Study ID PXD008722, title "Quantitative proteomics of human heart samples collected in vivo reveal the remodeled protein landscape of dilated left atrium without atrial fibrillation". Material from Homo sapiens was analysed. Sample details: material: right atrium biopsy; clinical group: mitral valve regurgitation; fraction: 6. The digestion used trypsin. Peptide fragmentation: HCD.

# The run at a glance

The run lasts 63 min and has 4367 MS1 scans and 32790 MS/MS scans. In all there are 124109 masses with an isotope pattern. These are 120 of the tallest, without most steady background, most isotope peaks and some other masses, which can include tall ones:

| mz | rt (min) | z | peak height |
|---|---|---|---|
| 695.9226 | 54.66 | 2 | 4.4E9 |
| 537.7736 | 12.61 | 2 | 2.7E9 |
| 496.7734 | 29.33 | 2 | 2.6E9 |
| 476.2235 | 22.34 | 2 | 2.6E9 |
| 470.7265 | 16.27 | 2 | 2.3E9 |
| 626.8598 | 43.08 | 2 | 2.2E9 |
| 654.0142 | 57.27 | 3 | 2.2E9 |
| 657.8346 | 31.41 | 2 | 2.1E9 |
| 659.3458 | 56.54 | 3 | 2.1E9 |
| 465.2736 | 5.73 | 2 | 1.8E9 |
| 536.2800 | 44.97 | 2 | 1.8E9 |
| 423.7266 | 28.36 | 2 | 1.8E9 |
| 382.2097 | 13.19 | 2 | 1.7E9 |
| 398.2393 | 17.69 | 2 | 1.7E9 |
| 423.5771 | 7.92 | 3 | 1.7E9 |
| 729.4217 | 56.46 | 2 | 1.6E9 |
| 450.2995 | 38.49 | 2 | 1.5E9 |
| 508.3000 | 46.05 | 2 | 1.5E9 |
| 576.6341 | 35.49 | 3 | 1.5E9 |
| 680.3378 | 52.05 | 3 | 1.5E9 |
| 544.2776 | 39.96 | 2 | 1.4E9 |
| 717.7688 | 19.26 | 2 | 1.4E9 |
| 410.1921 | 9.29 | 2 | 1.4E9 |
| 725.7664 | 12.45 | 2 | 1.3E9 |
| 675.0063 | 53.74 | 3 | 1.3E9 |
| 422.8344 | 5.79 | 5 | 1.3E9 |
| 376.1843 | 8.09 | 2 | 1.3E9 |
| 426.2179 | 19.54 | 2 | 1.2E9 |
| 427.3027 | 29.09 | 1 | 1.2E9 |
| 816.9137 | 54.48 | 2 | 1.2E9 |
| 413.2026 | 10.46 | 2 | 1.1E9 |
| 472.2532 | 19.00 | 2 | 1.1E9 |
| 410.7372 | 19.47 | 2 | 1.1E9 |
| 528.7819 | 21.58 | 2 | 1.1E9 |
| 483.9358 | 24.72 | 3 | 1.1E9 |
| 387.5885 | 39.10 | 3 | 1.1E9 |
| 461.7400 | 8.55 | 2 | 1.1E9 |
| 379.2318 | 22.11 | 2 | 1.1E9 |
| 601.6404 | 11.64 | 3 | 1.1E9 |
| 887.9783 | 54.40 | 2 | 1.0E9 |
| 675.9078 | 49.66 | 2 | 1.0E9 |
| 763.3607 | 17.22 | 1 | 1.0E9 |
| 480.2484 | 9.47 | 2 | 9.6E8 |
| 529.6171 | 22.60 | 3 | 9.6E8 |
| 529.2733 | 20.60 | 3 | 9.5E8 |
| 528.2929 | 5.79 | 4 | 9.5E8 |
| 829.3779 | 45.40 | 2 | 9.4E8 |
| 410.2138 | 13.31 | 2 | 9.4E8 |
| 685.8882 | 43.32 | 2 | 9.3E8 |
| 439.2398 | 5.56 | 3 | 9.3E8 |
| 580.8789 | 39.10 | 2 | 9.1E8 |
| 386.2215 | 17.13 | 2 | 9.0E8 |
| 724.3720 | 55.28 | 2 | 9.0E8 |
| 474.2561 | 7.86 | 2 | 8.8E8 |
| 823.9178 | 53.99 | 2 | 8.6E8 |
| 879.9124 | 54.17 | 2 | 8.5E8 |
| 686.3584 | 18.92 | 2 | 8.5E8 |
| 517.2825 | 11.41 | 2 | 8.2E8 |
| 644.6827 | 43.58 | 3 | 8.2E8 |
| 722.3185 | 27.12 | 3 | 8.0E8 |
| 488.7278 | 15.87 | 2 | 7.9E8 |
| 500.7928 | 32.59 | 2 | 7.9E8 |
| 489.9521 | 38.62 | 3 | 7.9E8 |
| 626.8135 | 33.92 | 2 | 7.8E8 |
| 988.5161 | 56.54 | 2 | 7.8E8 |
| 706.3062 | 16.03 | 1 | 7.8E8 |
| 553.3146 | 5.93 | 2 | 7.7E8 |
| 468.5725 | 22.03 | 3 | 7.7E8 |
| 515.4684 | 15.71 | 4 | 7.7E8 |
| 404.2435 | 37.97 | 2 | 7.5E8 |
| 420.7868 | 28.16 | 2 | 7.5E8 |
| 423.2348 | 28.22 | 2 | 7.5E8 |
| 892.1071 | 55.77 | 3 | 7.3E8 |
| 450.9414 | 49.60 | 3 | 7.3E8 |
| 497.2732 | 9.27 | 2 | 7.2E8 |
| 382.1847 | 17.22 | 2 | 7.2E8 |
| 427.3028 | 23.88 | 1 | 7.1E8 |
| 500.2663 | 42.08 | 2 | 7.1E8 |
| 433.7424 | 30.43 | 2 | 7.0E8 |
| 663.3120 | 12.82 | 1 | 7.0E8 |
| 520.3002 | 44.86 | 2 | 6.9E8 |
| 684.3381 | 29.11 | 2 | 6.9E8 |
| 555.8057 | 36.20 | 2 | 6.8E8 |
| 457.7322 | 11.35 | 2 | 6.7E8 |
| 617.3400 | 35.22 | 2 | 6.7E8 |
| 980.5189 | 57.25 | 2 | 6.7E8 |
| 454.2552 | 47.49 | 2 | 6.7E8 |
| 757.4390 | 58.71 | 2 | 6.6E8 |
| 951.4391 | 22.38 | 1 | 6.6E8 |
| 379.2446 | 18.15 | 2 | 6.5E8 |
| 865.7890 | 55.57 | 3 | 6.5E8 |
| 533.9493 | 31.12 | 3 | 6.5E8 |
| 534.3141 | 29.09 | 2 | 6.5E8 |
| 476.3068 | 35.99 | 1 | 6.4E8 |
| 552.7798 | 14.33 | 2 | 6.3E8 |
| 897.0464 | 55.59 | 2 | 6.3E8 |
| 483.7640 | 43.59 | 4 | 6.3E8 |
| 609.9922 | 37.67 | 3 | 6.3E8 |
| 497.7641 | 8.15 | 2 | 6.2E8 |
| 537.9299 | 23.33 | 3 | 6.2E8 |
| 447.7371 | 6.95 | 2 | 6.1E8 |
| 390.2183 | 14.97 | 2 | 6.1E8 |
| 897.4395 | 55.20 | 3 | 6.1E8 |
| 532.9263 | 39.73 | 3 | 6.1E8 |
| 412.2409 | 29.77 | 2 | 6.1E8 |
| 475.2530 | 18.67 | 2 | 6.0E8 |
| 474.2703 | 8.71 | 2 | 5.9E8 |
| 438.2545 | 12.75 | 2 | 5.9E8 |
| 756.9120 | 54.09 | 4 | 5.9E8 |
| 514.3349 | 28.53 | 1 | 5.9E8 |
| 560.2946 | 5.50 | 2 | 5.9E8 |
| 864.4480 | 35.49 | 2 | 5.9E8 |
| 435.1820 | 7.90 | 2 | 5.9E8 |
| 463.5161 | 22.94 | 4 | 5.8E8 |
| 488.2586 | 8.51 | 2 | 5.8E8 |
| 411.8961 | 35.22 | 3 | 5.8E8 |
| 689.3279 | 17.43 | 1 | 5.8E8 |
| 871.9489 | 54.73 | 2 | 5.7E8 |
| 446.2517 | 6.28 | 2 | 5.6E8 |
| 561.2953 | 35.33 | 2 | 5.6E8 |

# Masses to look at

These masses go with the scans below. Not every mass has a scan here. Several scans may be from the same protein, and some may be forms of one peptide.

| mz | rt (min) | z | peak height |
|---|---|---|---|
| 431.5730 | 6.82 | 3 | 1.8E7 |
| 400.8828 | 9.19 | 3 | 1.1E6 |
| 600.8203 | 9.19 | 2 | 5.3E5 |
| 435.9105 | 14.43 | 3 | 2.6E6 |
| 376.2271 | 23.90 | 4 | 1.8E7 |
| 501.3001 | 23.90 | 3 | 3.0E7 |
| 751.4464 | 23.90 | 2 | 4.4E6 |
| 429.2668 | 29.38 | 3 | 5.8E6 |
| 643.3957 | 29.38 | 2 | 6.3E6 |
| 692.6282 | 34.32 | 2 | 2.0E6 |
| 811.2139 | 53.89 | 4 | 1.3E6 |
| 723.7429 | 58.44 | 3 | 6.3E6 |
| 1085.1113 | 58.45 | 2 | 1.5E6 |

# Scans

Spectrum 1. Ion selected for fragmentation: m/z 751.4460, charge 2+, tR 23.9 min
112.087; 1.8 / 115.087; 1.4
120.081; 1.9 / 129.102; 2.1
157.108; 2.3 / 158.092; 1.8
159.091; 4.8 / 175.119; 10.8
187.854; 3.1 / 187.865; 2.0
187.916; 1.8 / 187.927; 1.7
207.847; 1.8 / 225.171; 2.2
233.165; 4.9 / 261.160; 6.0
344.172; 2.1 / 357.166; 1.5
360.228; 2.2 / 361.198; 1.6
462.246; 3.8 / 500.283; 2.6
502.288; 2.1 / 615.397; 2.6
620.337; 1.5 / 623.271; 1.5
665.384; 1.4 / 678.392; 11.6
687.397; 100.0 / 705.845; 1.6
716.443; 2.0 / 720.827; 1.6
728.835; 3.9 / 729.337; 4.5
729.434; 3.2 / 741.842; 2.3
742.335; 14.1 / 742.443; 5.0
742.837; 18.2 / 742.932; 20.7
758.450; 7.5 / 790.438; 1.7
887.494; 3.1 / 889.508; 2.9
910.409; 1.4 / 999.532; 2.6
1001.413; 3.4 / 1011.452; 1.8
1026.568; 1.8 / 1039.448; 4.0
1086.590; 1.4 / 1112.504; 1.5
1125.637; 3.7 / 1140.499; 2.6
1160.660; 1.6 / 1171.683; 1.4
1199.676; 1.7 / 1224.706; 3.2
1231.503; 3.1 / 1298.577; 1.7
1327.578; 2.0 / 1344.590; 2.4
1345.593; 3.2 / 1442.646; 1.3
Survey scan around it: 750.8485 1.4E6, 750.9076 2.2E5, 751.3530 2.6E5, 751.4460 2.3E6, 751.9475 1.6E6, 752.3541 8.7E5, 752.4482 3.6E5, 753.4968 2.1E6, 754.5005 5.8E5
Top hit: FIVVREPSGTLRK
Probability correct: 99%
Source protein: Small ribosomal subunit protein mS22 (MRPS22, P82650)
Assigned peaks: imm(R-NH3) 112.09 | imm(F) 120.08 | y1-H2O 129.10 | a2 233.17 | b2 261.16 | b3 360.23 | b5 615.40 | b12++ 678.39 | parent-H2O++ 742.44 | parent-NH3++ 742.93 | y7 758.45 | y8 887.49 | y9-NH3 1026.57 | b10 1086.59 | y10-NH3 1125.64 | a11 1171.68 | b11 1199.68 | y11-NH3 1224.71
Probable co-eluting peptide: VLQATVVAVGSGSKGK (2+), giving y7 620.34 | y9 790.44 | y10 889.51 | y13 1160.66

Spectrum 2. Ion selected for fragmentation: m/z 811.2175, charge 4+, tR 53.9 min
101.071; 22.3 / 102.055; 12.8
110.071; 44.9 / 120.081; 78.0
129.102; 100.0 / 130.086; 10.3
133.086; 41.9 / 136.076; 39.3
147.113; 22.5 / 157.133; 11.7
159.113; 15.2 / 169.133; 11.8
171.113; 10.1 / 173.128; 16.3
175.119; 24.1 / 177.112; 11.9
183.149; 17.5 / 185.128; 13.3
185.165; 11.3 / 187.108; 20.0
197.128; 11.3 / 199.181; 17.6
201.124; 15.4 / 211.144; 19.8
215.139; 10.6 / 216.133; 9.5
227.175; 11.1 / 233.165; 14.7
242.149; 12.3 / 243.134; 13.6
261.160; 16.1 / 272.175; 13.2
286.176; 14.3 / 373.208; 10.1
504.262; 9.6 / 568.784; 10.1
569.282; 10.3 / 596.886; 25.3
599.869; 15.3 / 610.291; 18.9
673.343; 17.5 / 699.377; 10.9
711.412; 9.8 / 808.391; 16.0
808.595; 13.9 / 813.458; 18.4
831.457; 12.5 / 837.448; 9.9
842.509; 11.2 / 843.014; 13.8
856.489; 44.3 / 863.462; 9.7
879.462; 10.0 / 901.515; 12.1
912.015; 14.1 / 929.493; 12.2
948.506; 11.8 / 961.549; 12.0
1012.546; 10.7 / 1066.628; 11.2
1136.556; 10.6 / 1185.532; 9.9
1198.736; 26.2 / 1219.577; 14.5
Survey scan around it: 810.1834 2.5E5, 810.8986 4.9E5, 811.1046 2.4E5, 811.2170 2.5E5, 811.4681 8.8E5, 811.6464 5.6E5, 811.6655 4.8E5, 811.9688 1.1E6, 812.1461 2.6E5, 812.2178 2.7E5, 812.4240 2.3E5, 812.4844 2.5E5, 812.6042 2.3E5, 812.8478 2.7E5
Top hit: unassigned

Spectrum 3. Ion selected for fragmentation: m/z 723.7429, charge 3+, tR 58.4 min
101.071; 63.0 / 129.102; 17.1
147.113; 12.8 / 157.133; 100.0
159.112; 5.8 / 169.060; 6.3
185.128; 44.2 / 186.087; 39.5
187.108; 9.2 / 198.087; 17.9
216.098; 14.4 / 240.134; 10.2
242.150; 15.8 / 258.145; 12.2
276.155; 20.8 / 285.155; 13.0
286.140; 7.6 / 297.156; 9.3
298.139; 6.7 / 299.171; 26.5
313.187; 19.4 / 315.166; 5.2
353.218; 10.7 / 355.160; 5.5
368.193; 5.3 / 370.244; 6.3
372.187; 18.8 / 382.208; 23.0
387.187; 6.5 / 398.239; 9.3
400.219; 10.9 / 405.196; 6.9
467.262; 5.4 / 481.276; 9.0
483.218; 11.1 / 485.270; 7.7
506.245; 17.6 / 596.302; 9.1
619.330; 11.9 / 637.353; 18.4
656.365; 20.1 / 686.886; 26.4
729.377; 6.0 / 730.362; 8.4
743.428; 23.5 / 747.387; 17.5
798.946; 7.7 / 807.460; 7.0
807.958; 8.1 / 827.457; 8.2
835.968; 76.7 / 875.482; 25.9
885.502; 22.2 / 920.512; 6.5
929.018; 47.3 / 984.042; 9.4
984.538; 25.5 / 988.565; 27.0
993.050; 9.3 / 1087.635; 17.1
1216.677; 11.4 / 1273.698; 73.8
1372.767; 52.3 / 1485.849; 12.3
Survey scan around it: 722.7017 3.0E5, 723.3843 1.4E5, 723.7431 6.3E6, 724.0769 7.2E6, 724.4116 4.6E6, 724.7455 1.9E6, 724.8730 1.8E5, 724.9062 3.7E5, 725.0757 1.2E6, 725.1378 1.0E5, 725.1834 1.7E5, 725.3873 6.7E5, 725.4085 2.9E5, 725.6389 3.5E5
Top hit: ALQSVGQIVGEVLKQLTEEK
Probability correct: 99%
Source protein: 26S proteasome regulatory subunit 10B (PSMC6, P62333)
Assigned peaks: imm(Q) 101.07 | y1-H2O 129.10 | y1 147.11 | a2 157.13 | internal SV-CO 159.11 | b2 185.13 | internal GQ 186.09 | internal SV 187.11 | internal QS-H2O 198.09 | internal QS 216.10 | internal LQ 242.15 | y2-H2O 258.15 | y2 276.16 | internal VGQ 285.16 | internal VGE 286.14 | internal QSV-H2O 297.16 | internal GQI 299.17 | b3 313.19 | internal QSV 315.17 | internal LKQ 370.24 | internal QSVG 372.19 | b4-H2O 382.21 | y3-H2O 387.19 | internal VGQI 398.24 | b4 400.22 | y3 405.20 | b5-H2O 481.28 | y4 506.25 | y5 619.33 | y11++ 637.35 | y12++ 686.89 | y6-H2O 729.38 | y6-NH3 730.36 | y13++ 743.43 | y6 747.39 | y14-NH3++ 798.95 | y14++ 807.46 | y14++ isotope 807.96 | y15-NH3++ 827.46 | y15++ 835.97 | y7 875.48 | y16++ 885.50 | y17-NH3++ 920.51 | y17++ 929.02 | y18-H2O++ 984.04 | y18-NH3++ 984.54 | y8 988.57 | y18++ 993.05 | y9 1087.64 | y10 1216.68 | y11 1273.70 | y12 1372.77 | y13 1485.85

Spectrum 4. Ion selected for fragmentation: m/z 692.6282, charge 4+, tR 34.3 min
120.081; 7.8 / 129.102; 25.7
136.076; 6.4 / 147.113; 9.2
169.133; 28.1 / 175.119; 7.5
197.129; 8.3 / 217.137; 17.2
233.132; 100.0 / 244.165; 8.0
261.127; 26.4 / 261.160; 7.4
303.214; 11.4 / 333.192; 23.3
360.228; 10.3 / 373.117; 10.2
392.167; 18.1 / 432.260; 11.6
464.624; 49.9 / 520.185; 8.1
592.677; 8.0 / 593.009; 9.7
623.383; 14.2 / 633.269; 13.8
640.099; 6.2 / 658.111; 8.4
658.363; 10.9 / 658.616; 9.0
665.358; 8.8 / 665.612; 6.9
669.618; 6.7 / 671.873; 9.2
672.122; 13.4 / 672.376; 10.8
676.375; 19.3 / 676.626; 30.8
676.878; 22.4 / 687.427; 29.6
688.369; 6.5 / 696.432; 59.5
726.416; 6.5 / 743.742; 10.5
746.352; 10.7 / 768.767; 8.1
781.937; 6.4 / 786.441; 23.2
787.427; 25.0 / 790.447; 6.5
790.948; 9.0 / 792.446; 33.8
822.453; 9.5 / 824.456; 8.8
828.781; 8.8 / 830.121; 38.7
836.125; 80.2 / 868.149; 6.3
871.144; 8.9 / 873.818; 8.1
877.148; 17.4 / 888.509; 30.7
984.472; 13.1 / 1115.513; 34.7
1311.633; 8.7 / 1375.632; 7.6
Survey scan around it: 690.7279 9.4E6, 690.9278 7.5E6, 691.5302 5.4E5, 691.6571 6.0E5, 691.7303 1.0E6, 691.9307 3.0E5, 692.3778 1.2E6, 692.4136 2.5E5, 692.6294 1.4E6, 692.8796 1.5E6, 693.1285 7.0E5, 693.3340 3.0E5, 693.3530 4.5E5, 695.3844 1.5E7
Top hit: M[Oxidation]IMATNRPDTLDPALLRPGRLDRK as its M+1 isotope
Probability correct: 85%
Source protein: 26S proteasome regulatory subunit 10B (PSMC6, P62333)
Assigned peaks: y1-H2O 129.10 | y1 147.11 | b2-CH4SO 197.13 | a2 233.13 | b2 261.13 | y2 303.21 | b3 392.17 | y12+++ 464.62 | parent-CH4SO++++ 676.38 | parent-CH4SO++++ isotope 676.63 | parent-CH4SO++++ 2nd isotope 676.88 | y5 687.43 | y12++ 696.43 | y20+++ 768.77 | y21+++ 792.45 | y22+++ 836.13 | y23+++ 873.82 | b12-CH4SO 1311.63 | b12 1375.63

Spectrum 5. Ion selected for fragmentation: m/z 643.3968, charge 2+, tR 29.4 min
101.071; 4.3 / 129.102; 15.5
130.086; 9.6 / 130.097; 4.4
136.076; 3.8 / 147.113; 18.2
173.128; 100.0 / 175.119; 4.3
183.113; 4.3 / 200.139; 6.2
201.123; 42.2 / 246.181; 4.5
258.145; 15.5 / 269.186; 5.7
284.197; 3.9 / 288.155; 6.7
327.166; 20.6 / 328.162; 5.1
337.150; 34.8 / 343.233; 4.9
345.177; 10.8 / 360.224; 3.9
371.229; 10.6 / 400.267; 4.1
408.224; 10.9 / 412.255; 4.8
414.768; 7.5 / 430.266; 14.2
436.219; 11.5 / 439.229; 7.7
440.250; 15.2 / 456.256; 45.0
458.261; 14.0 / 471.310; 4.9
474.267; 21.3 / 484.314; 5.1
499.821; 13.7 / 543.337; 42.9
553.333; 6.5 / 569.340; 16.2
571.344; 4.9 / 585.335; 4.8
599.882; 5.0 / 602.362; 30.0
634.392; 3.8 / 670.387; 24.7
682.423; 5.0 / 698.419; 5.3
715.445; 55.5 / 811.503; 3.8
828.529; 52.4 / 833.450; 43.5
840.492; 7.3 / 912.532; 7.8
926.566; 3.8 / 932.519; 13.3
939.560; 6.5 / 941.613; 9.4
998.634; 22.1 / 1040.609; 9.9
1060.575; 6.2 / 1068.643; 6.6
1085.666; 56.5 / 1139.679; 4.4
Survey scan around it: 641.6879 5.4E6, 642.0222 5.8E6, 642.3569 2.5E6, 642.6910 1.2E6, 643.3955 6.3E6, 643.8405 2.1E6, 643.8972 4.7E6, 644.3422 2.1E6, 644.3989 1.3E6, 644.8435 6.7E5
Top hit: SLSGLILKNNVK
Probability correct: 99%
Source protein: Transportin-1 (TNPO1, Q92973) (or a close relative)
Assigned peaks: y1-H2O 129.10 | y1-NH3 130.09 | y1 147.11 | a2 173.13 | b2-H2O 183.11 | b2 201.12 | y2 246.18 | internal LSG 258.15 | internal GLI 284.20 | b3 288.16 | b4-H2O 327.17 | internal NNV 328.16 | b4 345.18 | y3 360.22 | internal LSGL 371.23 | y7++ 414.77 | a5 430.27 | b5-H2O 440.25 | b5 458.26 | y8++ 471.31 | y4 474.27 | y9++ 499.82 | y10++ 543.34 | b6-H2O 553.33 | b6 571.34 | y5-NH3 585.34 | y11++ 599.88 | y5 602.36 | parent-H2O++ 634.39 | y6-NH3 698.42 | y6 715.45 | y7-NH3 811.50 | y7 828.53 | b9 926.57 | y8 941.61 | y9 998.63 | b10 1040.61 | y10-NH3 1068.64 | y10 1085.67 | b11 1139.68
Probable co-eluting peptide: EPQVYTLPPSR (2+), giving y1 175.12 | y4 456.26 | y5 569.34 | y6 670.39 | y7 833.45 | y8 932.52 | y9 1060.58

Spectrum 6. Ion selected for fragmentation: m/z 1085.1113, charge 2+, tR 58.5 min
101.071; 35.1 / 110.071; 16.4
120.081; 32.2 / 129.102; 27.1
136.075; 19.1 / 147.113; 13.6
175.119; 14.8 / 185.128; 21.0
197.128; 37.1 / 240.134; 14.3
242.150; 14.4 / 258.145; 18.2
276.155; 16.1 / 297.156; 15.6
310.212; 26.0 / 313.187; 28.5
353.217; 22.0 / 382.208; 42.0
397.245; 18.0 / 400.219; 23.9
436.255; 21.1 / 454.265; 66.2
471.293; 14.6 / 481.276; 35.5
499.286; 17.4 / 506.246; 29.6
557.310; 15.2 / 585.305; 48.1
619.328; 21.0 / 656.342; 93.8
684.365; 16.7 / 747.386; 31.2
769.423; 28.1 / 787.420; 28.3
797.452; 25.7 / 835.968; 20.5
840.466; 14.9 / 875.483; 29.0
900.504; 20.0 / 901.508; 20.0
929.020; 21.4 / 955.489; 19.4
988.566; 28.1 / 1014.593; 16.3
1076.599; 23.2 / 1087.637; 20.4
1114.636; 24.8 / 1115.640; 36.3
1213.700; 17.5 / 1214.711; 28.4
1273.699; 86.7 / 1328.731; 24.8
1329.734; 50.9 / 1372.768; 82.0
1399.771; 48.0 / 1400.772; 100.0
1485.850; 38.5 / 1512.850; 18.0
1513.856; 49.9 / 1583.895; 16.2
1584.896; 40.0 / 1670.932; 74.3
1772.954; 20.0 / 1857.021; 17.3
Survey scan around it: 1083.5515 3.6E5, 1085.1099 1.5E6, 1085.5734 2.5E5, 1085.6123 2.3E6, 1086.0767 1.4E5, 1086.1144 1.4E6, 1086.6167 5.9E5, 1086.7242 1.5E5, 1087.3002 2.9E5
Same neutral mass as scan 3, in a different charge state and at about the same time. Shared peaks include that scan's y7, y8, y9, y11, y12, y13, y15++ and y17++.
Top hit: ALQSVGQIVGEVLKQLTEEK
Probability correct: 99%
Source protein: 26S proteasome regulatory subunit 10B (PSMC6, P62333)
Assigned peaks: imm(Q) 101.07 | y1-H2O 129.10 | y1 147.11 | b2 185.13 | y2-H2O 258.15 | y2 276.16 | b3 313.19 | b4-H2O 382.21 | b4 400.22 | a5 471.29 | b5-H2O 481.28 | b5 499.29 | y4 506.25 | y5 619.33 | b7 684.37 | y6 747.39 | b8 797.45 | y15++ 835.97 | y7 875.48 | y17++ 929.02 | y8 988.57 | parent-NH3++ 1076.60 | y9 1087.64 | y11 1273.70 | y12 1372.77 | y13 1485.85 | y15 1670.93 | y17 1857.02

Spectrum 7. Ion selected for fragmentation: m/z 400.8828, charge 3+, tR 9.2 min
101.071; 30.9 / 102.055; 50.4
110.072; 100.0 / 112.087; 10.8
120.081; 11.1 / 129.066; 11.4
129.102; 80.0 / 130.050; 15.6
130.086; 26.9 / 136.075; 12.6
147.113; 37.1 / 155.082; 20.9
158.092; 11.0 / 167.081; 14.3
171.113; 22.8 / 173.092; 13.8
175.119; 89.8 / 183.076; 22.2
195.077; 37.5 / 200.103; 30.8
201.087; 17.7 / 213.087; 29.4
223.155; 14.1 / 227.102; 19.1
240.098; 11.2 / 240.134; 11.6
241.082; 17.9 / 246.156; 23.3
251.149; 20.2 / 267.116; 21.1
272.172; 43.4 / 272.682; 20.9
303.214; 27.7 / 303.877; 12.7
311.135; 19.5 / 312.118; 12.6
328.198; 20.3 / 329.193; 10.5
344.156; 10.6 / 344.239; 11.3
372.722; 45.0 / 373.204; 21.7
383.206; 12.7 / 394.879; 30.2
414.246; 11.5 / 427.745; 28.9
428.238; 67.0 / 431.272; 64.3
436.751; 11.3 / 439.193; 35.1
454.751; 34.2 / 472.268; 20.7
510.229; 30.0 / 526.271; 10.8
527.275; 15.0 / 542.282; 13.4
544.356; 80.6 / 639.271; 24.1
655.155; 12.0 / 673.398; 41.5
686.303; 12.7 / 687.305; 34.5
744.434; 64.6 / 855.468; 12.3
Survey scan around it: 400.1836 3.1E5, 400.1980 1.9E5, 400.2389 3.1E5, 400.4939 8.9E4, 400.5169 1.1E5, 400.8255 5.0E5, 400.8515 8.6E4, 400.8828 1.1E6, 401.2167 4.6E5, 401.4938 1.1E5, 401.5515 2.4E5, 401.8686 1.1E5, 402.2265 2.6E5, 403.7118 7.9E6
Top hit: QEAQAELQKR
Probability correct: 99%
Source protein: Protein diaphanous homolog 2 (DIAPH2, O60879)
Assigned peaks: a1 101.07 | imm(E) 102.06 | imm(R-NH3) 112.09 | y1-NH3 158.09 | internal EA-CO 173.09 | y1 175.12 | internal EA-H2O 183.08 | internal AQ 200.10 | internal EA 201.09 | b2-H2O 240.10 | b2-NH3 241.08 | y4++ 272.68 | y2 303.21 | b3-H2O 311.14 | b3-NH3 312.12 | y5-H2O++ 328.20 | y6++ 372.72 | parent-H2O+++ 394.88 | y3-NH3 414.25 | y7-H2O++ 427.75 | y7-NH3++ 428.24 | y3 431.27 | y7++ 436.75 | b4-H2O 439.19 | y8++ 472.27 | b5-H2O 510.23 | y4 544.36 | b6-H2O 639.27 | y5 673.40 | y6 744.43 | y7-NH3 855.47

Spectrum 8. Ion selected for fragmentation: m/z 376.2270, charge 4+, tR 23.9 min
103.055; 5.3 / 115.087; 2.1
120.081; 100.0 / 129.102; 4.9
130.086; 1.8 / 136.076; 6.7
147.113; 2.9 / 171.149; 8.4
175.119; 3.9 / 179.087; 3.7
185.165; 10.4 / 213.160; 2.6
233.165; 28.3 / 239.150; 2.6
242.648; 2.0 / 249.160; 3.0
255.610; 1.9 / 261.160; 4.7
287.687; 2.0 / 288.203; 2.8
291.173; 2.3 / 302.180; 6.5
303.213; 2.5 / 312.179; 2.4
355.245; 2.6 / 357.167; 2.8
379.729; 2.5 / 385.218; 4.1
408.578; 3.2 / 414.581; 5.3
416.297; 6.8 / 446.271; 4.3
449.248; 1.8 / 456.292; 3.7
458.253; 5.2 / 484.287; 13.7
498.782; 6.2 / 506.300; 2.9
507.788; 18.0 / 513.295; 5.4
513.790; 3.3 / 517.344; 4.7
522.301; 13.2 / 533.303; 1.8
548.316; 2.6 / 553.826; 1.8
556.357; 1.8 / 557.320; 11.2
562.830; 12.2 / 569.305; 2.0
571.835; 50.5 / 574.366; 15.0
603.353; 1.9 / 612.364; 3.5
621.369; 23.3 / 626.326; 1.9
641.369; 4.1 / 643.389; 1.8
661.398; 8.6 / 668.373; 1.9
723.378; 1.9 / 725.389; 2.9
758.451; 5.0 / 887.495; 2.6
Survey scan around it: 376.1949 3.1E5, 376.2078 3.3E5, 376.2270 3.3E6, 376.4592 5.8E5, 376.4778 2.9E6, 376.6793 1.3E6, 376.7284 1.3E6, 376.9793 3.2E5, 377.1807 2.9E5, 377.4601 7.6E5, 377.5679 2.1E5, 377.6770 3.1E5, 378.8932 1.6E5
Same neutral mass as scan 1, at another charge and at about the same time. The peaks in common include scan 1's b2, y7 and y8.
Top hit: FIVVREPSGTLRK
Probability correct: 99%
Source protein: Small ribosomal subunit protein mS22 (MRPS22, P82650)
Assigned peaks: imm(F) 120.08 | y1-H2O 129.10 | y1-NH3 130.09 | y1 147.11 | internal IV-CO 185.17 | internal IV 213.16 | a2 233.17 | b2 261.16 | y5++ 287.69 | y2 303.21 | internal VVR 355.25 | y7++ 379.73 | internal VRE 385.22 | y11+++ 414.58 | y3 416.30 | internal VVRE 484.29 | y9-H2O++ 513.30 | y9-NH3++ 513.79 | y4 517.34 | y9++ 522.30 | y5-H2O 556.36 | y10-H2O++ 562.83 | y10++ 571.84 | y5 574.37 | y11-H2O++ 612.36 | y11++ 621.37 | y6-H2O 643.39 | y6 661.40 | y7 758.45 | y8 887.50

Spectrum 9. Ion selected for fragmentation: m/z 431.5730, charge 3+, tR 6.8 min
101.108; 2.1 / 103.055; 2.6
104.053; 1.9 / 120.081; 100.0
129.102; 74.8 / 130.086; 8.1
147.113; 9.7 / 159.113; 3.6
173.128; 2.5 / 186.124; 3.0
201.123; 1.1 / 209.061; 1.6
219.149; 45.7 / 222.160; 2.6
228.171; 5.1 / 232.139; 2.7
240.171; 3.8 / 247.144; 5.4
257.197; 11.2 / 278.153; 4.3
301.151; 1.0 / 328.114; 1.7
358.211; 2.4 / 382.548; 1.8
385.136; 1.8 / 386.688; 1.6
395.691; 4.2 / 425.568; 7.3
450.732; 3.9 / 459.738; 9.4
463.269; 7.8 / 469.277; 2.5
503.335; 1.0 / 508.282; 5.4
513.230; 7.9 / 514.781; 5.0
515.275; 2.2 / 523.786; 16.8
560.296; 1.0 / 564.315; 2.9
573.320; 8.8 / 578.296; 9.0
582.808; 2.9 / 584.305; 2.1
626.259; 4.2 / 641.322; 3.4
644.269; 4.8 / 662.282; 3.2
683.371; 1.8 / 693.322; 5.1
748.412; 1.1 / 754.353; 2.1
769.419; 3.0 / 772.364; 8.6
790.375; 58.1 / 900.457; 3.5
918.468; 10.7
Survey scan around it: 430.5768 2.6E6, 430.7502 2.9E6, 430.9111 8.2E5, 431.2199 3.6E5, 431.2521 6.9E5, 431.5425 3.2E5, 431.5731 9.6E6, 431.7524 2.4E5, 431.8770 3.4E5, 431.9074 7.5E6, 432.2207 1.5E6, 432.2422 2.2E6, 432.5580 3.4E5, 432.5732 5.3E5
Top hit: FVKKPDDGKMK
Probability correct: 99%
Source protein: Lactoylglutathione lyase (GLO1, Q04760)
Assigned peaks: imm(K) 101.11 | imm(M) 104.05 | imm(F) 120.08 | y1-H2O 129.10 | y1-NH3 130.09 | y1 147.11 | internal GK 186.12 | a2 219.15 | internal VK 228.17 | y4++ 232.14 | b2 247.14 | internal KK 257.20 | y2 278.15 | internal DGK 301.15 | internal PDD 328.11 | b6++ 358.21 | y10+++ 382.55 | internal PDDG 385.14 | y7-H2O++ 386.69 | y7++ 395.69 | parent-H2O+++ 425.57 | y8-H2O++ 450.73 | y8++ 459.74 | y4 463.27 | internal KKPD 469.28 | b4 503.34 | b9++ 508.28 | internal PDDGK 513.23 | y9-H2O++ 514.78 | y9-NH3++ 515.28 | y9++ 523.79 | y10-H2O++ 564.32 | y10++ 573.32 | y5 578.30 | internal PDDGKM 644.27 | y6 693.32 | y7-H2O 772.36 | y7 790.38 | y8-H2O 900.46 | y8 918.47

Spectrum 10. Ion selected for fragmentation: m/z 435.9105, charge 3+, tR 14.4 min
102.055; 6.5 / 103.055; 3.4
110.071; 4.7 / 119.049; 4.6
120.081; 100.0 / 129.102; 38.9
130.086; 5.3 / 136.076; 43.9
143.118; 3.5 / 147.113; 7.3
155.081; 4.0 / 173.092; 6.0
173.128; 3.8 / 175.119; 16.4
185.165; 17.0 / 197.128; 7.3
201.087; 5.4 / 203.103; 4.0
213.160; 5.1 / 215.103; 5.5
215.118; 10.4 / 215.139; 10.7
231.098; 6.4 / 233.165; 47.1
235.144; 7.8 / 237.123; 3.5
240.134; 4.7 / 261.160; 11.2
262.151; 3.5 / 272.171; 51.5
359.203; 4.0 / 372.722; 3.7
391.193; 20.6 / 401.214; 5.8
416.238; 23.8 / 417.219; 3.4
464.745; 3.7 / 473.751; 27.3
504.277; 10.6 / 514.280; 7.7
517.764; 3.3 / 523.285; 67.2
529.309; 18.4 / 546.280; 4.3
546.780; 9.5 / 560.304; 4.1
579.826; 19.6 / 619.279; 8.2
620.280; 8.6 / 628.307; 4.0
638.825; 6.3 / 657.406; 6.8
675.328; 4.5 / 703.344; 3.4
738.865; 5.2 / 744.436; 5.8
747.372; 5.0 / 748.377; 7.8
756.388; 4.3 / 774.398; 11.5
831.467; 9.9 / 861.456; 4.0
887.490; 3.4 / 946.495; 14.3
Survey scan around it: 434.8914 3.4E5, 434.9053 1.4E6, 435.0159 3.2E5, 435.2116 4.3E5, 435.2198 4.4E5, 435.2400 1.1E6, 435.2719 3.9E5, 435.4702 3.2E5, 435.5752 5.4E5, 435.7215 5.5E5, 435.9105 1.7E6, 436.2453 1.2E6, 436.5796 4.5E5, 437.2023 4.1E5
Top hit: FLVDSSKKEPR
Probability correct: 99%
Source protein: Probable glutathione peroxidase 8 (GPX8, Q8TED1)
Assigned peaks: imm(E) 102.06 | imm(F) 120.08 | y1 175.12 | internal LV-CO 185.17 | internal LV 213.16 | internal VD 215.10 | a2 233.17 | b2 261.16 | y2 272.17 | y6++ 372.72 | y3 401.21 | y7++ 416.24 | y8-H2O++ 464.75 | y8++ 473.75 | y9-H2O++ 514.28 | y9++ 523.29 | y4 529.31 | y10++ 579.83 | y5 657.41 | y6 744.44 | y7 831.47 | b8-H2O 887.49 | y8 946.50

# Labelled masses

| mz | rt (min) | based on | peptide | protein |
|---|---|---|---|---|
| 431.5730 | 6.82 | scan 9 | FVKKPDDGKMK | GLO1 |
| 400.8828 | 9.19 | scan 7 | QEAQAELQKR | DIAPH2 |
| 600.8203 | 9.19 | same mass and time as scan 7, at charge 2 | QEAQAELQKR | DIAPH2 |
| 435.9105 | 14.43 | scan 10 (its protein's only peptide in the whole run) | FLVDSSKKEPR | GPX8 (rests on one peptide) |
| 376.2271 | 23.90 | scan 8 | FIVVREPSGTLRK | MRPS22 |
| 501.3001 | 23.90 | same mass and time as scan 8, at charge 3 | FIVVREPSGTLRK | MRPS22 |
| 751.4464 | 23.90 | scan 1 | FIVVREPSGTLRK | MRPS22 |
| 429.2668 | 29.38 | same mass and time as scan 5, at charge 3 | SLSGLILKNNVK | TNPO1 (or a close relative) |
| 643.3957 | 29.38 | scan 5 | SLSGLILKNNVK | TNPO1 (or a close relative) |
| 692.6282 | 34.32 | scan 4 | M[Oxidation]IMATNRPDTLDPALLRPGRLDRK as its M+1 isotope | PSMC6 |
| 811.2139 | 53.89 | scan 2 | unknown | - |
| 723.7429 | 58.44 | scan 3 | ALQSVGQIVGEVLKQLTEEK | PSMC6 |
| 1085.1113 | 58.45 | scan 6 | ALQSVGQIVGEVLKQLTEEK | PSMC6 |

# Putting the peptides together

- Scans 3, 4 and 6: 2 peptides of 26S proteasome regulatory subunit 10B (PSMC6, P62333). These scans cover residues 49-68 and 275-298 of its 389 residues.